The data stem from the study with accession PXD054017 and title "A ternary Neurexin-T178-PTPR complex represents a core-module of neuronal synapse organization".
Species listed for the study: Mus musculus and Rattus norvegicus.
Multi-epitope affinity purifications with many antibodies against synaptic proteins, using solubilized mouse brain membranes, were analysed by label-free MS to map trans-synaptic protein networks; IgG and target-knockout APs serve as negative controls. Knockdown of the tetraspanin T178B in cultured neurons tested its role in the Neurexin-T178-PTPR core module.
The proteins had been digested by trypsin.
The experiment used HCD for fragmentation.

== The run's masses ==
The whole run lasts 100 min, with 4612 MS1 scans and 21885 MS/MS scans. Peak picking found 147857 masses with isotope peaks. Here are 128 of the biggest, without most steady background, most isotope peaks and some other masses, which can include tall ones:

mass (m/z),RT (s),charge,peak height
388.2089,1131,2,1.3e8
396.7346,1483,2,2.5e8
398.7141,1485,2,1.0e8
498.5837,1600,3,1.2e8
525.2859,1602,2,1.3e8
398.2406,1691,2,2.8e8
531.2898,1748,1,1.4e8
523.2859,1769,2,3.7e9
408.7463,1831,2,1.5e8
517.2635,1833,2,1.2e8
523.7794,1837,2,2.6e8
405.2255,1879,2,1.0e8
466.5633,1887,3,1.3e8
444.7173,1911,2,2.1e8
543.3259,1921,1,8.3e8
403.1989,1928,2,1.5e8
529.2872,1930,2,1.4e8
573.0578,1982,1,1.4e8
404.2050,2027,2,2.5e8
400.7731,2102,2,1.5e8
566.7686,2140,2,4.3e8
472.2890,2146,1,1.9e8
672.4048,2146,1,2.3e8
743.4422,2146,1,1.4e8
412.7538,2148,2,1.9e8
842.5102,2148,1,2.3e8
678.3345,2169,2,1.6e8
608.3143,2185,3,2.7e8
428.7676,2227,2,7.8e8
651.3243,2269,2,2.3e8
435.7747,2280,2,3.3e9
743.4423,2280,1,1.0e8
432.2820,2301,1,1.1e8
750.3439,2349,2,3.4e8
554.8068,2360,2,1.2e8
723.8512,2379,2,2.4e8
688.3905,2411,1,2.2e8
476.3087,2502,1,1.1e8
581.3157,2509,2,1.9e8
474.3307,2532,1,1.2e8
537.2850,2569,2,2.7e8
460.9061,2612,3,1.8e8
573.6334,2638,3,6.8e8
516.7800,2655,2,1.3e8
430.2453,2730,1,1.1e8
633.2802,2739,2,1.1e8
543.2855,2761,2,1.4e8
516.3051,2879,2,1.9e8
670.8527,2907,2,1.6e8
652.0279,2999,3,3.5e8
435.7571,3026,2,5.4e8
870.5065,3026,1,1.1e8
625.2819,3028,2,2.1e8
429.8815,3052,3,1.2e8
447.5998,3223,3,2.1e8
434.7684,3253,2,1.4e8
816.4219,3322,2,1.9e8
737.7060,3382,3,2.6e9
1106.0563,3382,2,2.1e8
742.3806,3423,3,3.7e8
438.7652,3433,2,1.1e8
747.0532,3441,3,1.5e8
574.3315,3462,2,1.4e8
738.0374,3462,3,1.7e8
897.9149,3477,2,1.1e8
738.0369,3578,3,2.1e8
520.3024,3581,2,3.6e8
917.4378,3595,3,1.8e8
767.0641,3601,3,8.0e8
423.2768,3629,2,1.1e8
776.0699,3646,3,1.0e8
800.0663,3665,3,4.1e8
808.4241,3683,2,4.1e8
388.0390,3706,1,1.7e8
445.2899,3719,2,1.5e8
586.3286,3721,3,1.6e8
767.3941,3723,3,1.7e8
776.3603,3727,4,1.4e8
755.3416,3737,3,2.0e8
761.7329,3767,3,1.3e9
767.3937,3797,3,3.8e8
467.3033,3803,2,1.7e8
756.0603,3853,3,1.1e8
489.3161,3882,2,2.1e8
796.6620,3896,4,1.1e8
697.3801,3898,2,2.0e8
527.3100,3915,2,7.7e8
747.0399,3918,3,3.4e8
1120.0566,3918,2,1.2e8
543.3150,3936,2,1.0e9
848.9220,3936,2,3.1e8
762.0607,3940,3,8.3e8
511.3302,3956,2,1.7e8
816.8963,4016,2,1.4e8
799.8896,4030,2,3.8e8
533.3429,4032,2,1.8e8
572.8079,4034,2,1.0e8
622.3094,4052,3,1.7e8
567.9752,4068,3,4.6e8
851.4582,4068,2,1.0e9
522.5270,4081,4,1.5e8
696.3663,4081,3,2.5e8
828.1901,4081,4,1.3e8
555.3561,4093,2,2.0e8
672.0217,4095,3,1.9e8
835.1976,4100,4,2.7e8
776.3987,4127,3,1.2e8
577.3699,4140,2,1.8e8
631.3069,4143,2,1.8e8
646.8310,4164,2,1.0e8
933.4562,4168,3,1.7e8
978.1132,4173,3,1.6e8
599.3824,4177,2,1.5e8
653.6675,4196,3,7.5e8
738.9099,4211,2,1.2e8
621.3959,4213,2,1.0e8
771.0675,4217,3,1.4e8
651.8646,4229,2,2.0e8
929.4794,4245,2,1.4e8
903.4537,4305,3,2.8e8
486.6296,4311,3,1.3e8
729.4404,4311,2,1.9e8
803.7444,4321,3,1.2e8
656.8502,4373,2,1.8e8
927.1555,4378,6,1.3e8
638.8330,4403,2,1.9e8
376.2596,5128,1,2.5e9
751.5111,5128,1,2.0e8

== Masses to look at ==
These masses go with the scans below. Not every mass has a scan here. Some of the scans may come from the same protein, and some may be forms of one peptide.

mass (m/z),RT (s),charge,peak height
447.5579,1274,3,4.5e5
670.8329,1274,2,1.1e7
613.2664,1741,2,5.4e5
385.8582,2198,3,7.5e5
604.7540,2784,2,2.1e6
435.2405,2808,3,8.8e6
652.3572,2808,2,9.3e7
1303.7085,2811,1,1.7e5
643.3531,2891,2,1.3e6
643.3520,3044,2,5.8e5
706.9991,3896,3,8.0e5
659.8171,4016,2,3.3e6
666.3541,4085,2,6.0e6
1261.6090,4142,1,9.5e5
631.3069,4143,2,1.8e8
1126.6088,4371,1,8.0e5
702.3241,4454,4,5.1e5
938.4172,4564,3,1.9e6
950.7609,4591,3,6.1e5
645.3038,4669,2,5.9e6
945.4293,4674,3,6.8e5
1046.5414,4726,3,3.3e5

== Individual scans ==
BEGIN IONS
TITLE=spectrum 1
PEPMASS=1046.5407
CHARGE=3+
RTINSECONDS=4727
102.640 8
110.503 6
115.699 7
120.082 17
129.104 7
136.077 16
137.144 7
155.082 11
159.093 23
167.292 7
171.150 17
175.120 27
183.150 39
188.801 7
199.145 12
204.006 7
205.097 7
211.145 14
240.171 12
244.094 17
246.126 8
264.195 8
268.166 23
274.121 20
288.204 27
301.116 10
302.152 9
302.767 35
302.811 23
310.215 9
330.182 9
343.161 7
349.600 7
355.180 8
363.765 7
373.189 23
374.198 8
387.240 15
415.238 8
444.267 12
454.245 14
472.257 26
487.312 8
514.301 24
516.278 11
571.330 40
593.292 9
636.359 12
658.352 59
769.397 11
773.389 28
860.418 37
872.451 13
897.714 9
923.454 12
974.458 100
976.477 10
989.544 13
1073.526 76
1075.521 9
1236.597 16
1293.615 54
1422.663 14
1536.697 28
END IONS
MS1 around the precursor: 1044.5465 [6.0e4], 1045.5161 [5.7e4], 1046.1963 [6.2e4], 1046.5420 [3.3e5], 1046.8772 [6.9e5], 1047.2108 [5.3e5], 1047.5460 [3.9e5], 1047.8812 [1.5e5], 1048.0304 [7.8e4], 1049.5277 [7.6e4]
Assignment: VVSWVFSIAVFGPIVNEGYVNSDSGPELR, confident, 99%
Ions assigned:
120.082  F immonium
136.077  Y immonium
155.082  internal GP
159.093  W immonium
171.150  a(2)
175.120  y(1)
183.150  internal PI-CO
199.145  b(2)
205.097  internal FG
211.145  internal PI
244.094  internal NE
246.126  internal SW-CO
268.166  b(3)-H2O
274.121  internal SW
288.204  y(2)
301.116  internal NEG
302.152  internal FGP
310.215  internal PIV
343.161  internal VNE
355.180  internal VSW-H2O
373.189  internal VSW
415.238  internal FGPI
454.245  b(4)-H2O
472.257  b(4)
514.301  y(4)
571.330  b(5)
658.352  y(6)
773.389  y(7)
860.418  y(8)
923.454  y(17) 2+
974.458  y(9)
989.544  b(9)
1073.526  y(10)
1236.597  y(11)
1293.615  y(12)
1422.663  y(13)
1536.697  y(14)

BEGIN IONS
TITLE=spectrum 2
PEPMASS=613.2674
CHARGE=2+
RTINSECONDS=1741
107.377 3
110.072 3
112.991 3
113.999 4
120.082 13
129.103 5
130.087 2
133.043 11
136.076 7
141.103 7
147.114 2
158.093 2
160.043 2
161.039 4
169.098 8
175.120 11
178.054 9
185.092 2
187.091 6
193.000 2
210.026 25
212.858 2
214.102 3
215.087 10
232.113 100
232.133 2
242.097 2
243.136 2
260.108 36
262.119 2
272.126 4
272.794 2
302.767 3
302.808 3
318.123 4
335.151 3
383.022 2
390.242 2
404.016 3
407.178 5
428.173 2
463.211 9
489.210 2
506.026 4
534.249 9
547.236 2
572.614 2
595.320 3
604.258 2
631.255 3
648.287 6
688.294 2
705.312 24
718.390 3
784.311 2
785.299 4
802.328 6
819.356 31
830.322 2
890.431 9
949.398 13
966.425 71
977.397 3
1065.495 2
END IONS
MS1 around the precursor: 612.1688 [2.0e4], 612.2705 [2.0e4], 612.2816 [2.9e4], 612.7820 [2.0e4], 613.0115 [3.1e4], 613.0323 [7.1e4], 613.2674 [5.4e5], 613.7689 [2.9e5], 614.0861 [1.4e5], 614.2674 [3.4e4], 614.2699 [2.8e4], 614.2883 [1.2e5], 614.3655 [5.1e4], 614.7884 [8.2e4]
Assignment: C[Carbamidomethyl]VFNGNAGAC[Carbamidomethyl]R, confident, 99%
Ions assigned:
120.082  F immonium
133.043  a(1)
158.093  y(1)-NH3
175.120  y(1)
232.113  a(2)
242.097  b(2)-H2O
260.108  b(2)
262.119  internal FN
318.123  y(2)-NH3
335.151  y(2)
407.178  b(3)
463.211  y(4)
534.249  y(5)
604.258  p-H2O 2+
648.287  y(6)
705.312  y(7)
802.328  b(8)-H2O
819.356  y(8)
949.398  y(9)-NH3
966.425  y(9)
1065.495  y(10)

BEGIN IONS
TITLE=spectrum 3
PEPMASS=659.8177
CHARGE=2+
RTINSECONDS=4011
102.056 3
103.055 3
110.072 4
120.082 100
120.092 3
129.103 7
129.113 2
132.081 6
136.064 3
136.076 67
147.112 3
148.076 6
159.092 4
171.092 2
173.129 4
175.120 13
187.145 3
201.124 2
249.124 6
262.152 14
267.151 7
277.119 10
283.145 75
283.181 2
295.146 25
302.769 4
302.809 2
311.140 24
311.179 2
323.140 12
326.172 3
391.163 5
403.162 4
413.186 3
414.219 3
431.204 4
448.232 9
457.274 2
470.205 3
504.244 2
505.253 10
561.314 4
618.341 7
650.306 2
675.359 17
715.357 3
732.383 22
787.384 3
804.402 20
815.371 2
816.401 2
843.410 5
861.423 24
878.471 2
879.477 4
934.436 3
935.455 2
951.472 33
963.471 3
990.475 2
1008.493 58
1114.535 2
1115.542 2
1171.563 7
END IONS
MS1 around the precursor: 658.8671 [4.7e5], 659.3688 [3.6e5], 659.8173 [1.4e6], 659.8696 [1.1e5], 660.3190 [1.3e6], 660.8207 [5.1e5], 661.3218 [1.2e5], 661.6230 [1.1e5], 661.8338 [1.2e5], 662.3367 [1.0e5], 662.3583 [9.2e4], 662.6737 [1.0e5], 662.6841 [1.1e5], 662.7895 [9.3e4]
Assignment: FYFE[Carbamidomethyl]NLWSR, possible, 50%
Ions assigned:
120.082  F immonium
129.113  R immonium
136.076  Y immonium
159.092  W immonium
175.120  y(1)
262.152  y(2)
283.145  a(2)
311.140  b(2)
414.219  internal NLW
431.204  y(3)-NH3
448.232  y(3)
561.314  y(4)
675.359  y(5)
843.410  y(6)-H2O
861.423  y(6)
990.475  y(7)-H2O
1008.493  y(7)
1171.563  y(8)

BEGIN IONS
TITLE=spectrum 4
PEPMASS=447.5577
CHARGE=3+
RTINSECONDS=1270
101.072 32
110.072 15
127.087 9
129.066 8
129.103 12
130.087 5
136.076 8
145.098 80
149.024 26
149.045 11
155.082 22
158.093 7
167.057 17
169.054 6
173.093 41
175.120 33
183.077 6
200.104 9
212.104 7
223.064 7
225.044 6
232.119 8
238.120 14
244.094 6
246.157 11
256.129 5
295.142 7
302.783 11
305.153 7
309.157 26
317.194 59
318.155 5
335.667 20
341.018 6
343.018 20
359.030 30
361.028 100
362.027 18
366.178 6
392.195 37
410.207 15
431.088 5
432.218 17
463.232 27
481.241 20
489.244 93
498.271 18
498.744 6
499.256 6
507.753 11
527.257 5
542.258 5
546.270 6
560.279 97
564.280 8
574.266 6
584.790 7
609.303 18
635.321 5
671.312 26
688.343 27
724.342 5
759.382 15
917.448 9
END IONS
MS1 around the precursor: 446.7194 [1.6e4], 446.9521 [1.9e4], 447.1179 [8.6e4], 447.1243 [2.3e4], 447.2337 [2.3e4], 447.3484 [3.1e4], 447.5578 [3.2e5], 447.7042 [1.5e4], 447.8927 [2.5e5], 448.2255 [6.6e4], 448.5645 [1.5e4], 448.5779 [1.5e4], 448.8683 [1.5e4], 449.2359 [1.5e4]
Assignment: TAPGPGTAQAGDAAR, confident, 99%
Ions assigned:
101.072  Q immonium
129.066  internal AG
145.098  a(2)
155.082  b(2)-H2O
158.093  y(1)-NH3
173.093  b(2)
175.120  y(1)
200.104  internal AQ
212.104  internal GPG
238.120  internal PGT-H2O
244.094  internal AGD
246.157  y(2)
256.129  internal PGT
309.157  b(4)-H2O
317.194  y(3)
335.667  y(7)-H2O 2+
410.207  internal PGPGT
432.218  y(4)
463.232  b(6)-H2O
481.241  b(6)
489.244  y(5)
498.744  y(11)-H2O 2+
507.753  y(11) 2+
527.257  y(12)-H2O 2+
560.279  y(6)
564.280  b(7)-H2O
584.790  y(13) 2+
635.321  b(8)-H2O
671.312  y(7)-NH3
688.343  y(7)
759.382  y(8)
917.448  y(10)

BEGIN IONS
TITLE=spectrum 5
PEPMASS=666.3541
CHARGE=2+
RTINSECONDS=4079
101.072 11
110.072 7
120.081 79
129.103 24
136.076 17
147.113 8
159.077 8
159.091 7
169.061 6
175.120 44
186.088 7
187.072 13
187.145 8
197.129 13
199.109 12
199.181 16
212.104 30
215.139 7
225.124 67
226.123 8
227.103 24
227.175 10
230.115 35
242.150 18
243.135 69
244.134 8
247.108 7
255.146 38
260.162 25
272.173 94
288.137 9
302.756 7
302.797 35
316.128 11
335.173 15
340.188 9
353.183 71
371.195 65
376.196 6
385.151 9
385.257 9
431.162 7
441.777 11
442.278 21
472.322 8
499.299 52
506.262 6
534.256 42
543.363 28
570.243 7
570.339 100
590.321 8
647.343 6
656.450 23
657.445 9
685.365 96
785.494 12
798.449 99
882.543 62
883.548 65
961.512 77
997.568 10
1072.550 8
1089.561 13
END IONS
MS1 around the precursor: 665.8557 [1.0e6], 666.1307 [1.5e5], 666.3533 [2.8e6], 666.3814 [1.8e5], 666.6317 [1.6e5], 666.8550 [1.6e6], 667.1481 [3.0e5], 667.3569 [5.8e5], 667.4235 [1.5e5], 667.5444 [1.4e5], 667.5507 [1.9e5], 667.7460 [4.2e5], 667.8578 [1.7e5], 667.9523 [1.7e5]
Assignment: [Formyl]-ITQYLDAGGIPR, probable, 90%
Ions assigned:
101.072  Q immonium
136.076  Y immonium
159.077  internal DA-CO
175.120  y(1)
186.088  internal AGG
187.072  internal DA
212.104  internal TQ-H2O
215.139  a(2)
225.124  b(2)-H2O
230.115  internal TQ
243.135  b(2)
255.146  y(2)-NH3
272.173  y(2)
353.183  b(3)-H2O
371.195  b(3)
385.257  y(3)
442.278  y(4)
499.299  y(5)
506.262  a(4)
534.256  b(4)
570.339  y(6)
647.343  b(5)
685.365  y(7)
798.449  y(8)
961.512  y(9)
1072.550  y(10)-NH3
1089.561  y(10)

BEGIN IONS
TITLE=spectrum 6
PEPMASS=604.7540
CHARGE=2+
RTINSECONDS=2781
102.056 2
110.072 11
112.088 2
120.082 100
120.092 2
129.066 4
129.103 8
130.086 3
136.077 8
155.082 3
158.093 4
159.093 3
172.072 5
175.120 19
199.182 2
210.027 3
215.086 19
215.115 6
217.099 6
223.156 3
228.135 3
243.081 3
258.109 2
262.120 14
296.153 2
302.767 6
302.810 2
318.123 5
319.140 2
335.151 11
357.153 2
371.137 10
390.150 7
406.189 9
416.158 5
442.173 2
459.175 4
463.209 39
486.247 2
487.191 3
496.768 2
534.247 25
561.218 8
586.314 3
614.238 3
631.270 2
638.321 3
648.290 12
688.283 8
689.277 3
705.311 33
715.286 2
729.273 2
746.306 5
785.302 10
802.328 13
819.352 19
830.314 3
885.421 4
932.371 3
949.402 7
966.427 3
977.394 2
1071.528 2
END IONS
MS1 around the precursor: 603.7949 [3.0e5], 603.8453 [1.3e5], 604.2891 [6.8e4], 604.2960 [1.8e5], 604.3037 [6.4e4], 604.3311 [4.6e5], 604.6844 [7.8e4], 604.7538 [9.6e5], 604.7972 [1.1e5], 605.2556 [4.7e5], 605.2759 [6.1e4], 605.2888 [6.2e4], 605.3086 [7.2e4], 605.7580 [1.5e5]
Relative to scan 2, the neutral mass is about 17.03 Da lighter. Shared peaks include that scan's y(1), y(2), y(4), y(5), y(6), y(7), y(8) and y(9). Shifted by that mass: that scan's b(2) to 243.081, b(3) to 390.150.
Assignment: C[Pyro-carbamidomethyl]VFNGNAGAC[Carbamidomethyl]R, likely, 75%
Ions assigned:
112.088  R-NH3 immonium
120.082  F immonium
129.066  internal AG
158.093  y(1)-NH3
172.072  internal NG
175.120  y(1)
215.086  a(2)
243.081  b(2)
262.120  internal FN
318.123  y(2)-NH3
319.140  internal FNG
335.151  y(2)
357.153  internal NGNA
390.150  b(3)
406.189  y(3)
463.209  y(4)
534.247  y(5)
561.218  b(5)
631.270  y(6)-NH3
648.290  y(6)
688.283  y(7)-NH3
705.311  y(7)
729.273  b(7)-NH3
746.306  b(7)
785.302  b(8)-H2O
802.328  y(8)-NH3
819.352  y(8)
949.402  y(9)-NH3
966.427  y(9)

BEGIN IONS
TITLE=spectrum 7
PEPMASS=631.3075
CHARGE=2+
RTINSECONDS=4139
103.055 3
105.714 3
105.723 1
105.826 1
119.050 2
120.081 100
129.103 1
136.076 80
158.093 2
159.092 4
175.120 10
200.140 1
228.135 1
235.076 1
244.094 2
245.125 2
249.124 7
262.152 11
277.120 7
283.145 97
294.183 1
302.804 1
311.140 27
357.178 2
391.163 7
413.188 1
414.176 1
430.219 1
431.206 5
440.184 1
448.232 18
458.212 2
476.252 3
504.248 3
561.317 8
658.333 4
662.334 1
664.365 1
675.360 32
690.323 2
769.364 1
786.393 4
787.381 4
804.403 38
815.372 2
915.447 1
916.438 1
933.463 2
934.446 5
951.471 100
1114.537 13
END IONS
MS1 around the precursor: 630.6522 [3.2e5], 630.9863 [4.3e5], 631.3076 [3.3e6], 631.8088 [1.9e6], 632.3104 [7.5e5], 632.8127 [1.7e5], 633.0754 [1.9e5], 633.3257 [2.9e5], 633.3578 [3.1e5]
Assignment: FYFENLWSR, confident, 99%
Ions assigned:
120.081  F immonium
136.076  Y immonium
158.093  y(1)-NH3
159.092  W immonium
175.120  y(1)
200.140  internal NL-CO
228.135  internal NL
244.094  internal EN
245.125  y(2)-NH3
249.124  internal FE-CO
262.152  y(2)
277.120  internal FE
283.145  a(2)
311.140  b(2)
357.178  internal ENL
391.163  internal FEN
430.219  y(3)-H2O
431.206  y(3)-NH3
440.184  internal YFE
448.232  y(3)
458.212  b(3)
504.248  internal FENL
561.317  y(4)
658.333  y(5)-NH3
675.360  y(5)
786.393  y(6)-H2O
787.381  y(6)-NH3
804.403  y(6)
933.463  y(7)-H2O
934.446  y(7)-NH3
951.471  y(7)
1114.537  y(8)

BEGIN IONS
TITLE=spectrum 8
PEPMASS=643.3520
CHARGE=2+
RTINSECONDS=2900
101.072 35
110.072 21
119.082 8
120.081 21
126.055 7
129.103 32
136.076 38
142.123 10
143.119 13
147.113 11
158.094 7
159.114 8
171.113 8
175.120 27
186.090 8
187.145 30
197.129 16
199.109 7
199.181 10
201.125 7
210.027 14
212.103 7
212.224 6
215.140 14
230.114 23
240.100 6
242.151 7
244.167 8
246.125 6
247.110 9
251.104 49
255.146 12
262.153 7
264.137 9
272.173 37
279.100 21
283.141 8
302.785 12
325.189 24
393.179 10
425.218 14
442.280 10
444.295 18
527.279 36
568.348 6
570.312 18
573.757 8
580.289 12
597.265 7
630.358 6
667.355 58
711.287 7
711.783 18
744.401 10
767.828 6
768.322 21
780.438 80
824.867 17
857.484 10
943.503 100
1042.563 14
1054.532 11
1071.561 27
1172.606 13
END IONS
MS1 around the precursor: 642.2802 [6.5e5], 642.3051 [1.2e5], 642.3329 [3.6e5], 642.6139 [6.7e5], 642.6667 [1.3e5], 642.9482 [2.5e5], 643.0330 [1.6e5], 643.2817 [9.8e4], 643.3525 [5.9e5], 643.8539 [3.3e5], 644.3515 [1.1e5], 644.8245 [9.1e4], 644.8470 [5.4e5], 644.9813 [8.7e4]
Relative to scan 5, the neutral mass is about 46.00 Da lighter. Shared peaks include scan 5's y(1), y(2) and y(4).
Assignment: ITQYLD[Dehydrated]AGGIPR, probable, 85%
Ions assigned:
101.072  Q immonium
136.076  Y immonium
143.119  internal GI-CO
158.094  y(1)-NH3
171.113  internal GI
175.120  y(1)
186.090  internal AGG
187.145  a(2)
197.129  b(2)-H2O
212.103  internal TQ-H2O
215.140  b(2)
230.114  internal TQ
255.146  y(2)-NH3
272.173  y(2)
325.189  b(3)-H2O
393.179  internal TQY
442.280  y(4)
527.279  y(10)-H2O 2+
667.355  y(7)
780.438  y(8)
943.503  y(9)
1054.532  y(10)-NH3
1071.561  y(10)
1172.606  y(11)

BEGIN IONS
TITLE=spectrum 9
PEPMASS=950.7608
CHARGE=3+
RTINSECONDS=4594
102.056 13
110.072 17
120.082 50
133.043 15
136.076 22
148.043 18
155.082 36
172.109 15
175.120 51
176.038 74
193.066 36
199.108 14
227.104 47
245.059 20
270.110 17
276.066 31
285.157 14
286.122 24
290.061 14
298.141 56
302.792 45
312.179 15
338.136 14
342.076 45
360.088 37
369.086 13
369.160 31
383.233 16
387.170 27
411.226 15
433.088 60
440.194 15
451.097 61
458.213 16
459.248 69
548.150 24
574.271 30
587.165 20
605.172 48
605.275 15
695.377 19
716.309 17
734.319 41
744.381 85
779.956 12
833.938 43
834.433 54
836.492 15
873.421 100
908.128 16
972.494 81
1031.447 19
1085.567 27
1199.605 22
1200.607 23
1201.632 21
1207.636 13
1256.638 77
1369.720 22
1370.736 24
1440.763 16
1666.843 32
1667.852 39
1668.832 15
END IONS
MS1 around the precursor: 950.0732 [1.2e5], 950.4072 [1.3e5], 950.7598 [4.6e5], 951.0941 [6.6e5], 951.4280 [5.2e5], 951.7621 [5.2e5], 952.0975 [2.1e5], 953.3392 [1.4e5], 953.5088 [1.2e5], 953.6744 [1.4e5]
Assignment: [Formyl]-M[Oxidation]C[Carbamidomethyl]DPGMTAFEPEALGNLVEGLDFHR, probable, 90%
Ions assigned:
102.056  E immonium
110.072  H immonium
120.082  F immonium
133.043  C(cam) immonium
148.043  a(1)
155.082  internal PG
175.120  y(1)
176.038  b(1)
199.108  internal EP-CO
227.104  internal EP
270.110  internal DPG
276.066  internal C[Carbamidomethyl]D
285.157  internal LGN
286.122  internal PGM
298.141  internal PEA
312.179  y(2)
387.170  internal PGMT
411.226  internal PEAL
433.088  b(3)-H2O
451.097  b(3)
459.248  y(3)
548.150  b(4)
574.271  y(4)
587.165  b(5)-H2O
605.172  b(5)
605.275  internal PGMTAF
744.381  y(6)
833.938  y(15) 2+
834.433  y(15) 2+ 13C
873.421  y(7)
972.494  y(8)
1085.567  y(9)
1256.638  y(11)
1369.720  y(12)
1440.763  y(13)
1666.843  y(15)
1667.852  y(15) 13C

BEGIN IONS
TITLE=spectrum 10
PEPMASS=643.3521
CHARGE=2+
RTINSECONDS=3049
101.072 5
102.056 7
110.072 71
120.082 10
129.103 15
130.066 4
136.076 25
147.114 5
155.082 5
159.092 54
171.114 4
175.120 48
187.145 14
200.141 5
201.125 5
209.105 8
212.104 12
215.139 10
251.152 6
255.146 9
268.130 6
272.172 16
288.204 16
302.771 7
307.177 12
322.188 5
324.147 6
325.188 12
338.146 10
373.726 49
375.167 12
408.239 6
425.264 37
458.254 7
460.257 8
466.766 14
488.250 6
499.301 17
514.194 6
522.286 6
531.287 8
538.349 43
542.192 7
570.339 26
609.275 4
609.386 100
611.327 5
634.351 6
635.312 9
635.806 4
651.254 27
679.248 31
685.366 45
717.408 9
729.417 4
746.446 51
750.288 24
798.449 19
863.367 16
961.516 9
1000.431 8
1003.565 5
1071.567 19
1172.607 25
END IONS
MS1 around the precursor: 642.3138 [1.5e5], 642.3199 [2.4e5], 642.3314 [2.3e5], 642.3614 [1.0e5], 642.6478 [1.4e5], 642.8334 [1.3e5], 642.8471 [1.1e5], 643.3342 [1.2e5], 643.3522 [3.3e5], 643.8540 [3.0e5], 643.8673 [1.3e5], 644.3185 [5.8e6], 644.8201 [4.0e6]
Assignment: IT[Dehydrated]QYLDAGGIPR, possible, 40%
Ions assigned:
101.072  Q immonium
136.076  Y immonium
175.120  y(1)
255.146  y(2)-NH3
272.172  y(2)
307.177  b(3)-H2O
325.188  b(3)
375.167  internal T[Dehydrated]QY
460.257  a(4)
488.250  b(4)
499.301  y(5)
570.339  y(6)
634.351  p-H2O 2+
685.366  y(7)
798.449  y(8)
961.516  y(9)
1071.567  y(10)-H2O
1172.607  y(11)

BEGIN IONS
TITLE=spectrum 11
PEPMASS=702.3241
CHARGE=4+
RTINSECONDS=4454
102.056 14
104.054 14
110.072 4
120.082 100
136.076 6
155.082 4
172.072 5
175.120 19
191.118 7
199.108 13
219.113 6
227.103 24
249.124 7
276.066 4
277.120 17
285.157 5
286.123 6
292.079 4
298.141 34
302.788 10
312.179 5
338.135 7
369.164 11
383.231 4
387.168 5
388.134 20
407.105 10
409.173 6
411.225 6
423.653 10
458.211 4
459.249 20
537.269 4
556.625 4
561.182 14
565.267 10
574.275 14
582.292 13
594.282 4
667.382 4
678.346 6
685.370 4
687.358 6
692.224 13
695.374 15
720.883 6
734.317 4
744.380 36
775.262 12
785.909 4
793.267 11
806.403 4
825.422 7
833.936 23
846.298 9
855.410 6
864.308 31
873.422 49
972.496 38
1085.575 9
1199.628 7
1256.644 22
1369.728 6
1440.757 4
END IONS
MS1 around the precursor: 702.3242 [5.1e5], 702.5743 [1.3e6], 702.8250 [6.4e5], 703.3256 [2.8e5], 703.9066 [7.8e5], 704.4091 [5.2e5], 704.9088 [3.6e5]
Compared with scan 9, this peptide measures about 43.99 Da lighter. The peaks in common include scan 9's y(6), y(7), y(8), y(9), y(11), y(12), y(13) and y(15) 2+. Shifted by that mass: that scan's b(3) to 407.105, b(5) to 561.182.
Assignment: MC[Carbamidomethyl]DPGMTAFEPEALGNLVEGLDFHR, confident, 99%
Ions assigned:
102.056  E immonium
104.054  M immonium
110.072  H immonium
120.082  F immonium
155.082  internal PG
172.072  internal GN
175.120  y(1)
191.118  internal AF-CO
199.108  internal EP-CO
219.113  internal AF
227.103  internal EP
249.124  internal FE-CO
276.066  internal C[Carbamidomethyl]D
277.120  internal FE
285.157  internal LGN
286.123  internal PGM
292.079  b(2)
298.141  internal PEA
312.179  y(2)
387.168  internal PGMT
407.105  b(3)
411.225  internal PEAL
458.211  internal PGMTA
459.249  y(3)
561.182  b(5)
574.275  y(4)
582.292  internal PEALGN
685.370  y(12) 2+
687.358  y(5)
692.224  b(6)
720.883  y(13) 2+
744.380  y(6)
775.262  b(7)-H2O
793.267  b(7)
825.422  y(15)-NH3 2+
833.936  y(15) 2+
846.298  b(8)-H2O
855.410  y(7)-H2O
864.308  b(8)
873.422  y(7)
972.496  y(8)
1085.575  y(9)
1199.628  y(10)
1256.644  y(11)
1369.728  y(12)
1440.757  y(13)

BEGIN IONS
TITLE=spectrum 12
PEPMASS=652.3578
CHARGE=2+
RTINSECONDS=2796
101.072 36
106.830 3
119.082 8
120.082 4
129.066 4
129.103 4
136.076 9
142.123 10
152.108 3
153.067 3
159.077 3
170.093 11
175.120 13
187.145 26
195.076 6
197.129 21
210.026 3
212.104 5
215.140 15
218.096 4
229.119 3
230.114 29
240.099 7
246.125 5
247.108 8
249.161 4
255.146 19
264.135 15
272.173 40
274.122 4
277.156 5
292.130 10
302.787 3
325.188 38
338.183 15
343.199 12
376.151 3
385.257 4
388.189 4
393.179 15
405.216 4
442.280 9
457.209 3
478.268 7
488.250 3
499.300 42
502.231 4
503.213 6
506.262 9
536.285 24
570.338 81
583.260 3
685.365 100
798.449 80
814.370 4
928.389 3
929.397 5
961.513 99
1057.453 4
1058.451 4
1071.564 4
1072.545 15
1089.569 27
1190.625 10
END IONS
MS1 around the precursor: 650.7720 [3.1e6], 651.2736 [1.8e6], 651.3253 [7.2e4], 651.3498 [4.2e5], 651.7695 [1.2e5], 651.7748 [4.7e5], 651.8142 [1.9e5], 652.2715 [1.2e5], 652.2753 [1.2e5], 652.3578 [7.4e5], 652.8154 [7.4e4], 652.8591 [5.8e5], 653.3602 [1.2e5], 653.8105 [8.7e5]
Against scan 8, the neutral mass is about 18.01 Da heavier. Shared peaks include scan 8's b(2), y(1), y(2) and y(4). Moved by the same mass: scan 8's y(7) to 685.365, y(8) to 798.449, y(9) to 961.513, y(10) to 1089.569, y(11) to 1190.625.
Assignment: ITQYLDAGGIPR, confident, 99%
Ions assigned:
101.072  Q immonium
129.066  internal AG
136.076  Y immonium
175.120  y(1)
187.145  a(2)
197.129  b(2)-H2O
212.104  internal TQ-H2O
215.140  b(2)
229.119  internal LD
230.114  internal TQ
255.146  y(2)-NH3
264.135  internal QY-CO
272.173  y(2)
277.156  y(6)-NH3 2+
292.130  internal QY
325.188  b(3)-H2O
343.199  b(3)
385.257  y(3)
393.179  internal TQY
405.216  internal QYL
442.280  y(4)
478.268  a(4)
488.250  b(4)-H2O
499.300  y(5)
506.262  b(4)
536.285  y(10)-H2O 2+
570.338  y(6)
685.365  y(7)
798.449  y(8)
961.513  y(9)
1071.564  y(10)-H2O
1072.545  y(10)-NH3
1089.569  y(10)
1190.625  y(11)

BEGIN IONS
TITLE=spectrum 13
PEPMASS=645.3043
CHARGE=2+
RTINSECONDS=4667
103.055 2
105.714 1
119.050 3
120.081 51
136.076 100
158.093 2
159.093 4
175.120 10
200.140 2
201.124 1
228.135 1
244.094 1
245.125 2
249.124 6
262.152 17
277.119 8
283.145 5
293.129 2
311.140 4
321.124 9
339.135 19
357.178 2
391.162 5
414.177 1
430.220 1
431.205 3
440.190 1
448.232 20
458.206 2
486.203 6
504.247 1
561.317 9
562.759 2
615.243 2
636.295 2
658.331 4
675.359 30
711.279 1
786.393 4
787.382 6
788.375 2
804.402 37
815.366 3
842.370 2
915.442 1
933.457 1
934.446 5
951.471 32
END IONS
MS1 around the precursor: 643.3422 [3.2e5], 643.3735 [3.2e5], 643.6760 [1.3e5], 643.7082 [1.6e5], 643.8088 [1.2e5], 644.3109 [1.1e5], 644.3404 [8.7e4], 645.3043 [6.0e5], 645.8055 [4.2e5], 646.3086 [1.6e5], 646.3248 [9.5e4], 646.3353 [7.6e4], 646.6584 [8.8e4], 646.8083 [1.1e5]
Relative to scan 7, the neutral mass is about 27.99 Da heavier. Shared peaks include that scan's y(1), y(2), y(3), y(4), y(5), y(6) and y(7). Moved by the same mass: scan 7's b(2) to 339.135, b(3) to 486.203.
Assignment: [Formyl]-FYFENLWSR, probable, 85%
Ions assigned:
120.081  F immonium
136.076  Y immonium
158.093  y(1)-NH3
159.093  W immonium
175.120  y(1)
200.140  internal NL-CO
228.135  internal NL
244.094  internal EN
245.125  y(2)-NH3
249.124  internal FE-CO
262.152  y(2)
277.119  internal FE
311.140  a(2)
321.124  b(2)-H2O
339.135  b(2)
357.178  internal ENL
391.162  internal FEN
430.220  y(3)-H2O
431.205  y(3)-NH3
448.232  y(3)
458.206  a(3)
486.203  b(3)
504.247  internal FENL
561.317  y(4)
615.243  b(4)
636.295  p-H2O 2+
658.331  y(5)-NH3
675.359  y(5)
711.279  b(5)-H2O
786.393  y(6)-H2O
787.382  y(6)-NH3
804.402  y(6)
842.370  b(6)
933.457  y(7)-H2O
934.446  y(7)-NH3
951.471  y(7)

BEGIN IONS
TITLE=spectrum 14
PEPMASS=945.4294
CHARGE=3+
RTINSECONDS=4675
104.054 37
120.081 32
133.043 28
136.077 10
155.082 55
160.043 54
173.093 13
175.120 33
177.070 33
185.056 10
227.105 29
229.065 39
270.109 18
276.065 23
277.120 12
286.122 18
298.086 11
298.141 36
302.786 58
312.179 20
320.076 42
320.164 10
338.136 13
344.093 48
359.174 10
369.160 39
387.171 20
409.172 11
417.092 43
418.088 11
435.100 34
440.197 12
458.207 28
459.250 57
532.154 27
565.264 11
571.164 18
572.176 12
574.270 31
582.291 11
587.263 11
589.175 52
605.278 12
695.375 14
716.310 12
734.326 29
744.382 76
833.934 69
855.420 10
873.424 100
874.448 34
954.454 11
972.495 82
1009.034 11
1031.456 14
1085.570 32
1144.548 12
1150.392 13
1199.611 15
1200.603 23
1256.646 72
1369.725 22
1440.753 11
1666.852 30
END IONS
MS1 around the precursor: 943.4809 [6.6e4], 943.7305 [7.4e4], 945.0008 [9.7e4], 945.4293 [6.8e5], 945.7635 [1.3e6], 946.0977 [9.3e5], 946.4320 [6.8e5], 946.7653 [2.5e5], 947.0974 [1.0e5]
Against scan 9, the neutral mass is about 15.99 Da lighter. Shared peaks include scan 9's y(7), y(8), y(9), y(11), y(12), y(13), y(15) and y(15) 2+. Shifted by that mass: scan 9's b(1) to 160.043, b(3) to 435.100, b(4) to 532.154, b(5) to 589.175.
Assignment: [Formyl]-MC[Carbamidomethyl]DPGMTAFEPEALGNLVEGLDFHR, probable, 90%
Ions assigned:
104.054  M immonium
120.081  F immonium
133.043  C(cam) immonium
155.082  internal PG
160.043  b(1)
173.093  internal TA
175.120  y(1)
227.105  internal EP
270.109  internal DPG
276.065  internal C[Carbamidomethyl]D
277.120  internal FE
286.122  internal PGM
298.141  internal PEA
312.179  y(2)
320.076  b(2)
320.164  internal TAF
387.171  internal PGMT
417.092  b(3)-H2O
435.100  b(3)
458.207  internal PGMTA
459.250  y(3)
532.154  b(4)
571.164  b(5)-H2O
574.270  y(4)
582.291  internal PEALGN
589.175  b(5)
605.278  internal PGMTAF
744.382  y(6)
833.934  y(15) 2+
855.420  y(7)-H2O
873.424  y(7)
972.495  y(8)
1085.570  y(9)
1150.392  b(10)-H2O
1199.611  y(10)
1200.603  y(22) 2+
1256.646  y(11)
1369.725  y(12)
1440.753  y(13)
1666.852  y(15)

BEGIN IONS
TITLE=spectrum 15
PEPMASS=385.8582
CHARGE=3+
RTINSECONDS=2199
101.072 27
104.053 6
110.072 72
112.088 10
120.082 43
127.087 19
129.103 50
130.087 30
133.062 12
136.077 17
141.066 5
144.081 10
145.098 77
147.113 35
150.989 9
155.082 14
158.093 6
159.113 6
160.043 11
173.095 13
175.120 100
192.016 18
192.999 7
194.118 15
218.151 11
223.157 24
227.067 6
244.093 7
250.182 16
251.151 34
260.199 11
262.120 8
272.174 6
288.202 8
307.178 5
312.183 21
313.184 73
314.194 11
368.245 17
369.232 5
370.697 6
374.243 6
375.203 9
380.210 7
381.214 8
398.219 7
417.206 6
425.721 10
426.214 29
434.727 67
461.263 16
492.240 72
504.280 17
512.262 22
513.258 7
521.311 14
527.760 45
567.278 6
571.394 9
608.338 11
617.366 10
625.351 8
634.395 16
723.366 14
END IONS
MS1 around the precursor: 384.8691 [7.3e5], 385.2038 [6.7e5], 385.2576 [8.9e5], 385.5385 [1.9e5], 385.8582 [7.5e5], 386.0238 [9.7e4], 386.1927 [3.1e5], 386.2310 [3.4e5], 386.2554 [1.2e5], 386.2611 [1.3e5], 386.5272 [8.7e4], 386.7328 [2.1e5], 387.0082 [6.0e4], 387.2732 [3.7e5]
Assignment: TADQDFFRR, confident, 99%
Ions assigned:
101.072  Q immonium
112.088  R-NH3 immonium
120.082  F immonium
145.098  a(2)
155.082  b(2)-H2O
158.093  y(1)-NH3
173.095  b(2)
175.120  y(1)
244.093  internal DQ
313.184  y(4) 2+
314.194  y(2)-NH3
370.697  y(5) 2+
425.721  y(6)-H2O 2+
426.214  y(6)-NH3 2+
434.727  y(6) 2+
461.263  y(3)-NH3
492.240  y(7) 2+
527.760  y(8) 2+
608.338  y(4)-NH3
723.366  y(5)-NH3

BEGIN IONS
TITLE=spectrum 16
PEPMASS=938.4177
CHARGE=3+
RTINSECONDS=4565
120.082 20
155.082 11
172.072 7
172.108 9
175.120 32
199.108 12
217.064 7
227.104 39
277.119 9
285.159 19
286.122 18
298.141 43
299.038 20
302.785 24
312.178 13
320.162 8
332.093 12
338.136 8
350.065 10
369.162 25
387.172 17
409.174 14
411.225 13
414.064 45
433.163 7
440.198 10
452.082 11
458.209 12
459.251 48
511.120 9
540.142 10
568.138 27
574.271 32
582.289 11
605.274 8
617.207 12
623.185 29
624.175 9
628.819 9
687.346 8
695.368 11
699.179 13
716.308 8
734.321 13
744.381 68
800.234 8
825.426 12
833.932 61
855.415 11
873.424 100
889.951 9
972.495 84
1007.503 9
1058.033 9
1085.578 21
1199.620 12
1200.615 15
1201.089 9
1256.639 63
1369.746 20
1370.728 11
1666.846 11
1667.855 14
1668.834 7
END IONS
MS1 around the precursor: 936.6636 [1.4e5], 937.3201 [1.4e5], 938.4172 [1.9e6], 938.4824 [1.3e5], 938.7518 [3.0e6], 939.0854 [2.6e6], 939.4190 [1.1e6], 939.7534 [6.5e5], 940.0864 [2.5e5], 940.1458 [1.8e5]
Against scan 11, the neutral mass is about 6.96 Da heavier. Recurring here: that scan's y(6), y(7), y(8), y(9), y(10), y(11), y(12) and y(15) 2+. Moved by the same mass: scan 11's b(2) to 299.038, b(3) to 414.064, b(5) to 568.138, b(6) to 699.179, b(7) to 800.234.
Assignment: M[Oxidation]C[Trioxidation]DPGMTAFEPEALGNLVEGLDFHR, probable, 90%
Ions assigned:
120.082  F immonium
155.082  internal PG
172.072  internal GN
175.120  y(1)
199.108  internal EP-CO
227.104  internal EP
277.119  internal FE
285.159  internal LGN
286.122  internal PGM
298.141  internal PEA
299.038  b(2)
312.178  y(2)
320.162  internal TAF
350.065  b(3)-CH4SO
387.172  internal PGMT
411.225  internal PEAL
414.064  b(3)
458.209  internal PGMTA
459.251  y(3)
511.120  b(4)
540.142  a(5)
568.138  b(5)
574.271  y(4)
582.289  internal PEALGN
605.274  internal PGMTAF
628.819  y(11) 2+
699.179  b(6)
744.381  y(6)
800.234  b(7)
825.426  y(15)-NH3 2+
833.932  y(15) 2+
855.415  y(7)-H2O
873.424  y(7)
889.951  y(16)-NH3 2+
972.495  y(8)
1007.503  y(18) 2+
1058.033  y(19) 2+
1085.578  y(9)
1199.620  y(10)
1200.615  y(10) 13C
1256.639  y(11)
1369.746  y(12)
1666.846  y(15)
1667.855  y(15) 13C

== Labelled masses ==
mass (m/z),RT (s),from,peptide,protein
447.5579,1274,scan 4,TAPGPGTAQAGDAAR,Syngr3
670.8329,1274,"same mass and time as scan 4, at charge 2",TAPGPGTAQAGDAAR,Syngr3
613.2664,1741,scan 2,C[Carbamidomethyl]VFNGNAGAC[Carbamidomethyl]R,Syngr3
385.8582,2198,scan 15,TADQDFFRR,Map1a
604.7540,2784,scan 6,C[Pyro-carbamidomethyl]VFNGNAGAC[Carbamidomethyl]R (uncertain),"Syngr3, if the peptide is right"
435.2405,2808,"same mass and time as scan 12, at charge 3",ITQYLDAGGIPR,Camk2a
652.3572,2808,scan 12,ITQYLDAGGIPR,Camk2a
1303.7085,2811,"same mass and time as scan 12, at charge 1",ITQYLDAGGIPR,Camk2a
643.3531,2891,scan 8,ITQYLD[Dehydrated]AGGIPR,Camk2a
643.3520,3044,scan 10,IT[Dehydrated]QYLDAGGIPR (only a guess),"Camk2a, if the peptide is right"
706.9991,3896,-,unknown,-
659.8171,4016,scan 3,FYFE[Carbamidomethyl]NLWSR (only a guess),"Camk2a, if the peptide is right"
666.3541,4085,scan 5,[Formyl]-ITQYLDAGGIPR,Camk2a
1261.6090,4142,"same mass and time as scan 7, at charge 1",FYFENLWSR,Camk2a
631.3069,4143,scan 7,FYFENLWSR,Camk2a
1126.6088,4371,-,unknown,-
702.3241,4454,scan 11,MC[Carbamidomethyl]DPGMTAFEPEALGNLVEGLDFHR,Camk2a
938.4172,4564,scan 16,M[Oxidation]C[Trioxidation]DPGMTAFEPEALGNLVEGLDFHR,Camk2a
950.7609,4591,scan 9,[Formyl]-M[Oxidation]C[Carbamidomethyl]DPGMTAFEPEALGNLVEGLDFHR,Camk2a
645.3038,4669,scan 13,[Formyl]-FYFENLWSR,Camk2a
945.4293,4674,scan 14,[Formyl]-MC[Carbamidomethyl]DPGMTAFEPEALGNLVEGLDFHR,Camk2a
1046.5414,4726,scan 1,VVSWVFSIAVFGPIVNEGYVNSDSGPELR,Syngr3

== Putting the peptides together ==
- Scans 1, 2 and 4: 3 peptides of Synaptogyrin 3 (Syngr3, D4ABK1, Rattus norvegicus). These scans cover residues 120-159 and 223-237 of its 319 residues. Scan 6 may belong here too.
- Scans 5, 7, 8, 9, 11, 12, 13, 14 and 16: 3 peptides of Calcium/calmodulin-dependent protein kinase type II subunit alpha (Camk2a, P11798, Mus musculus). These scans cover residues 372-405 and 434-445 of its 478 residues. Scans 3 and 10 may belong here too.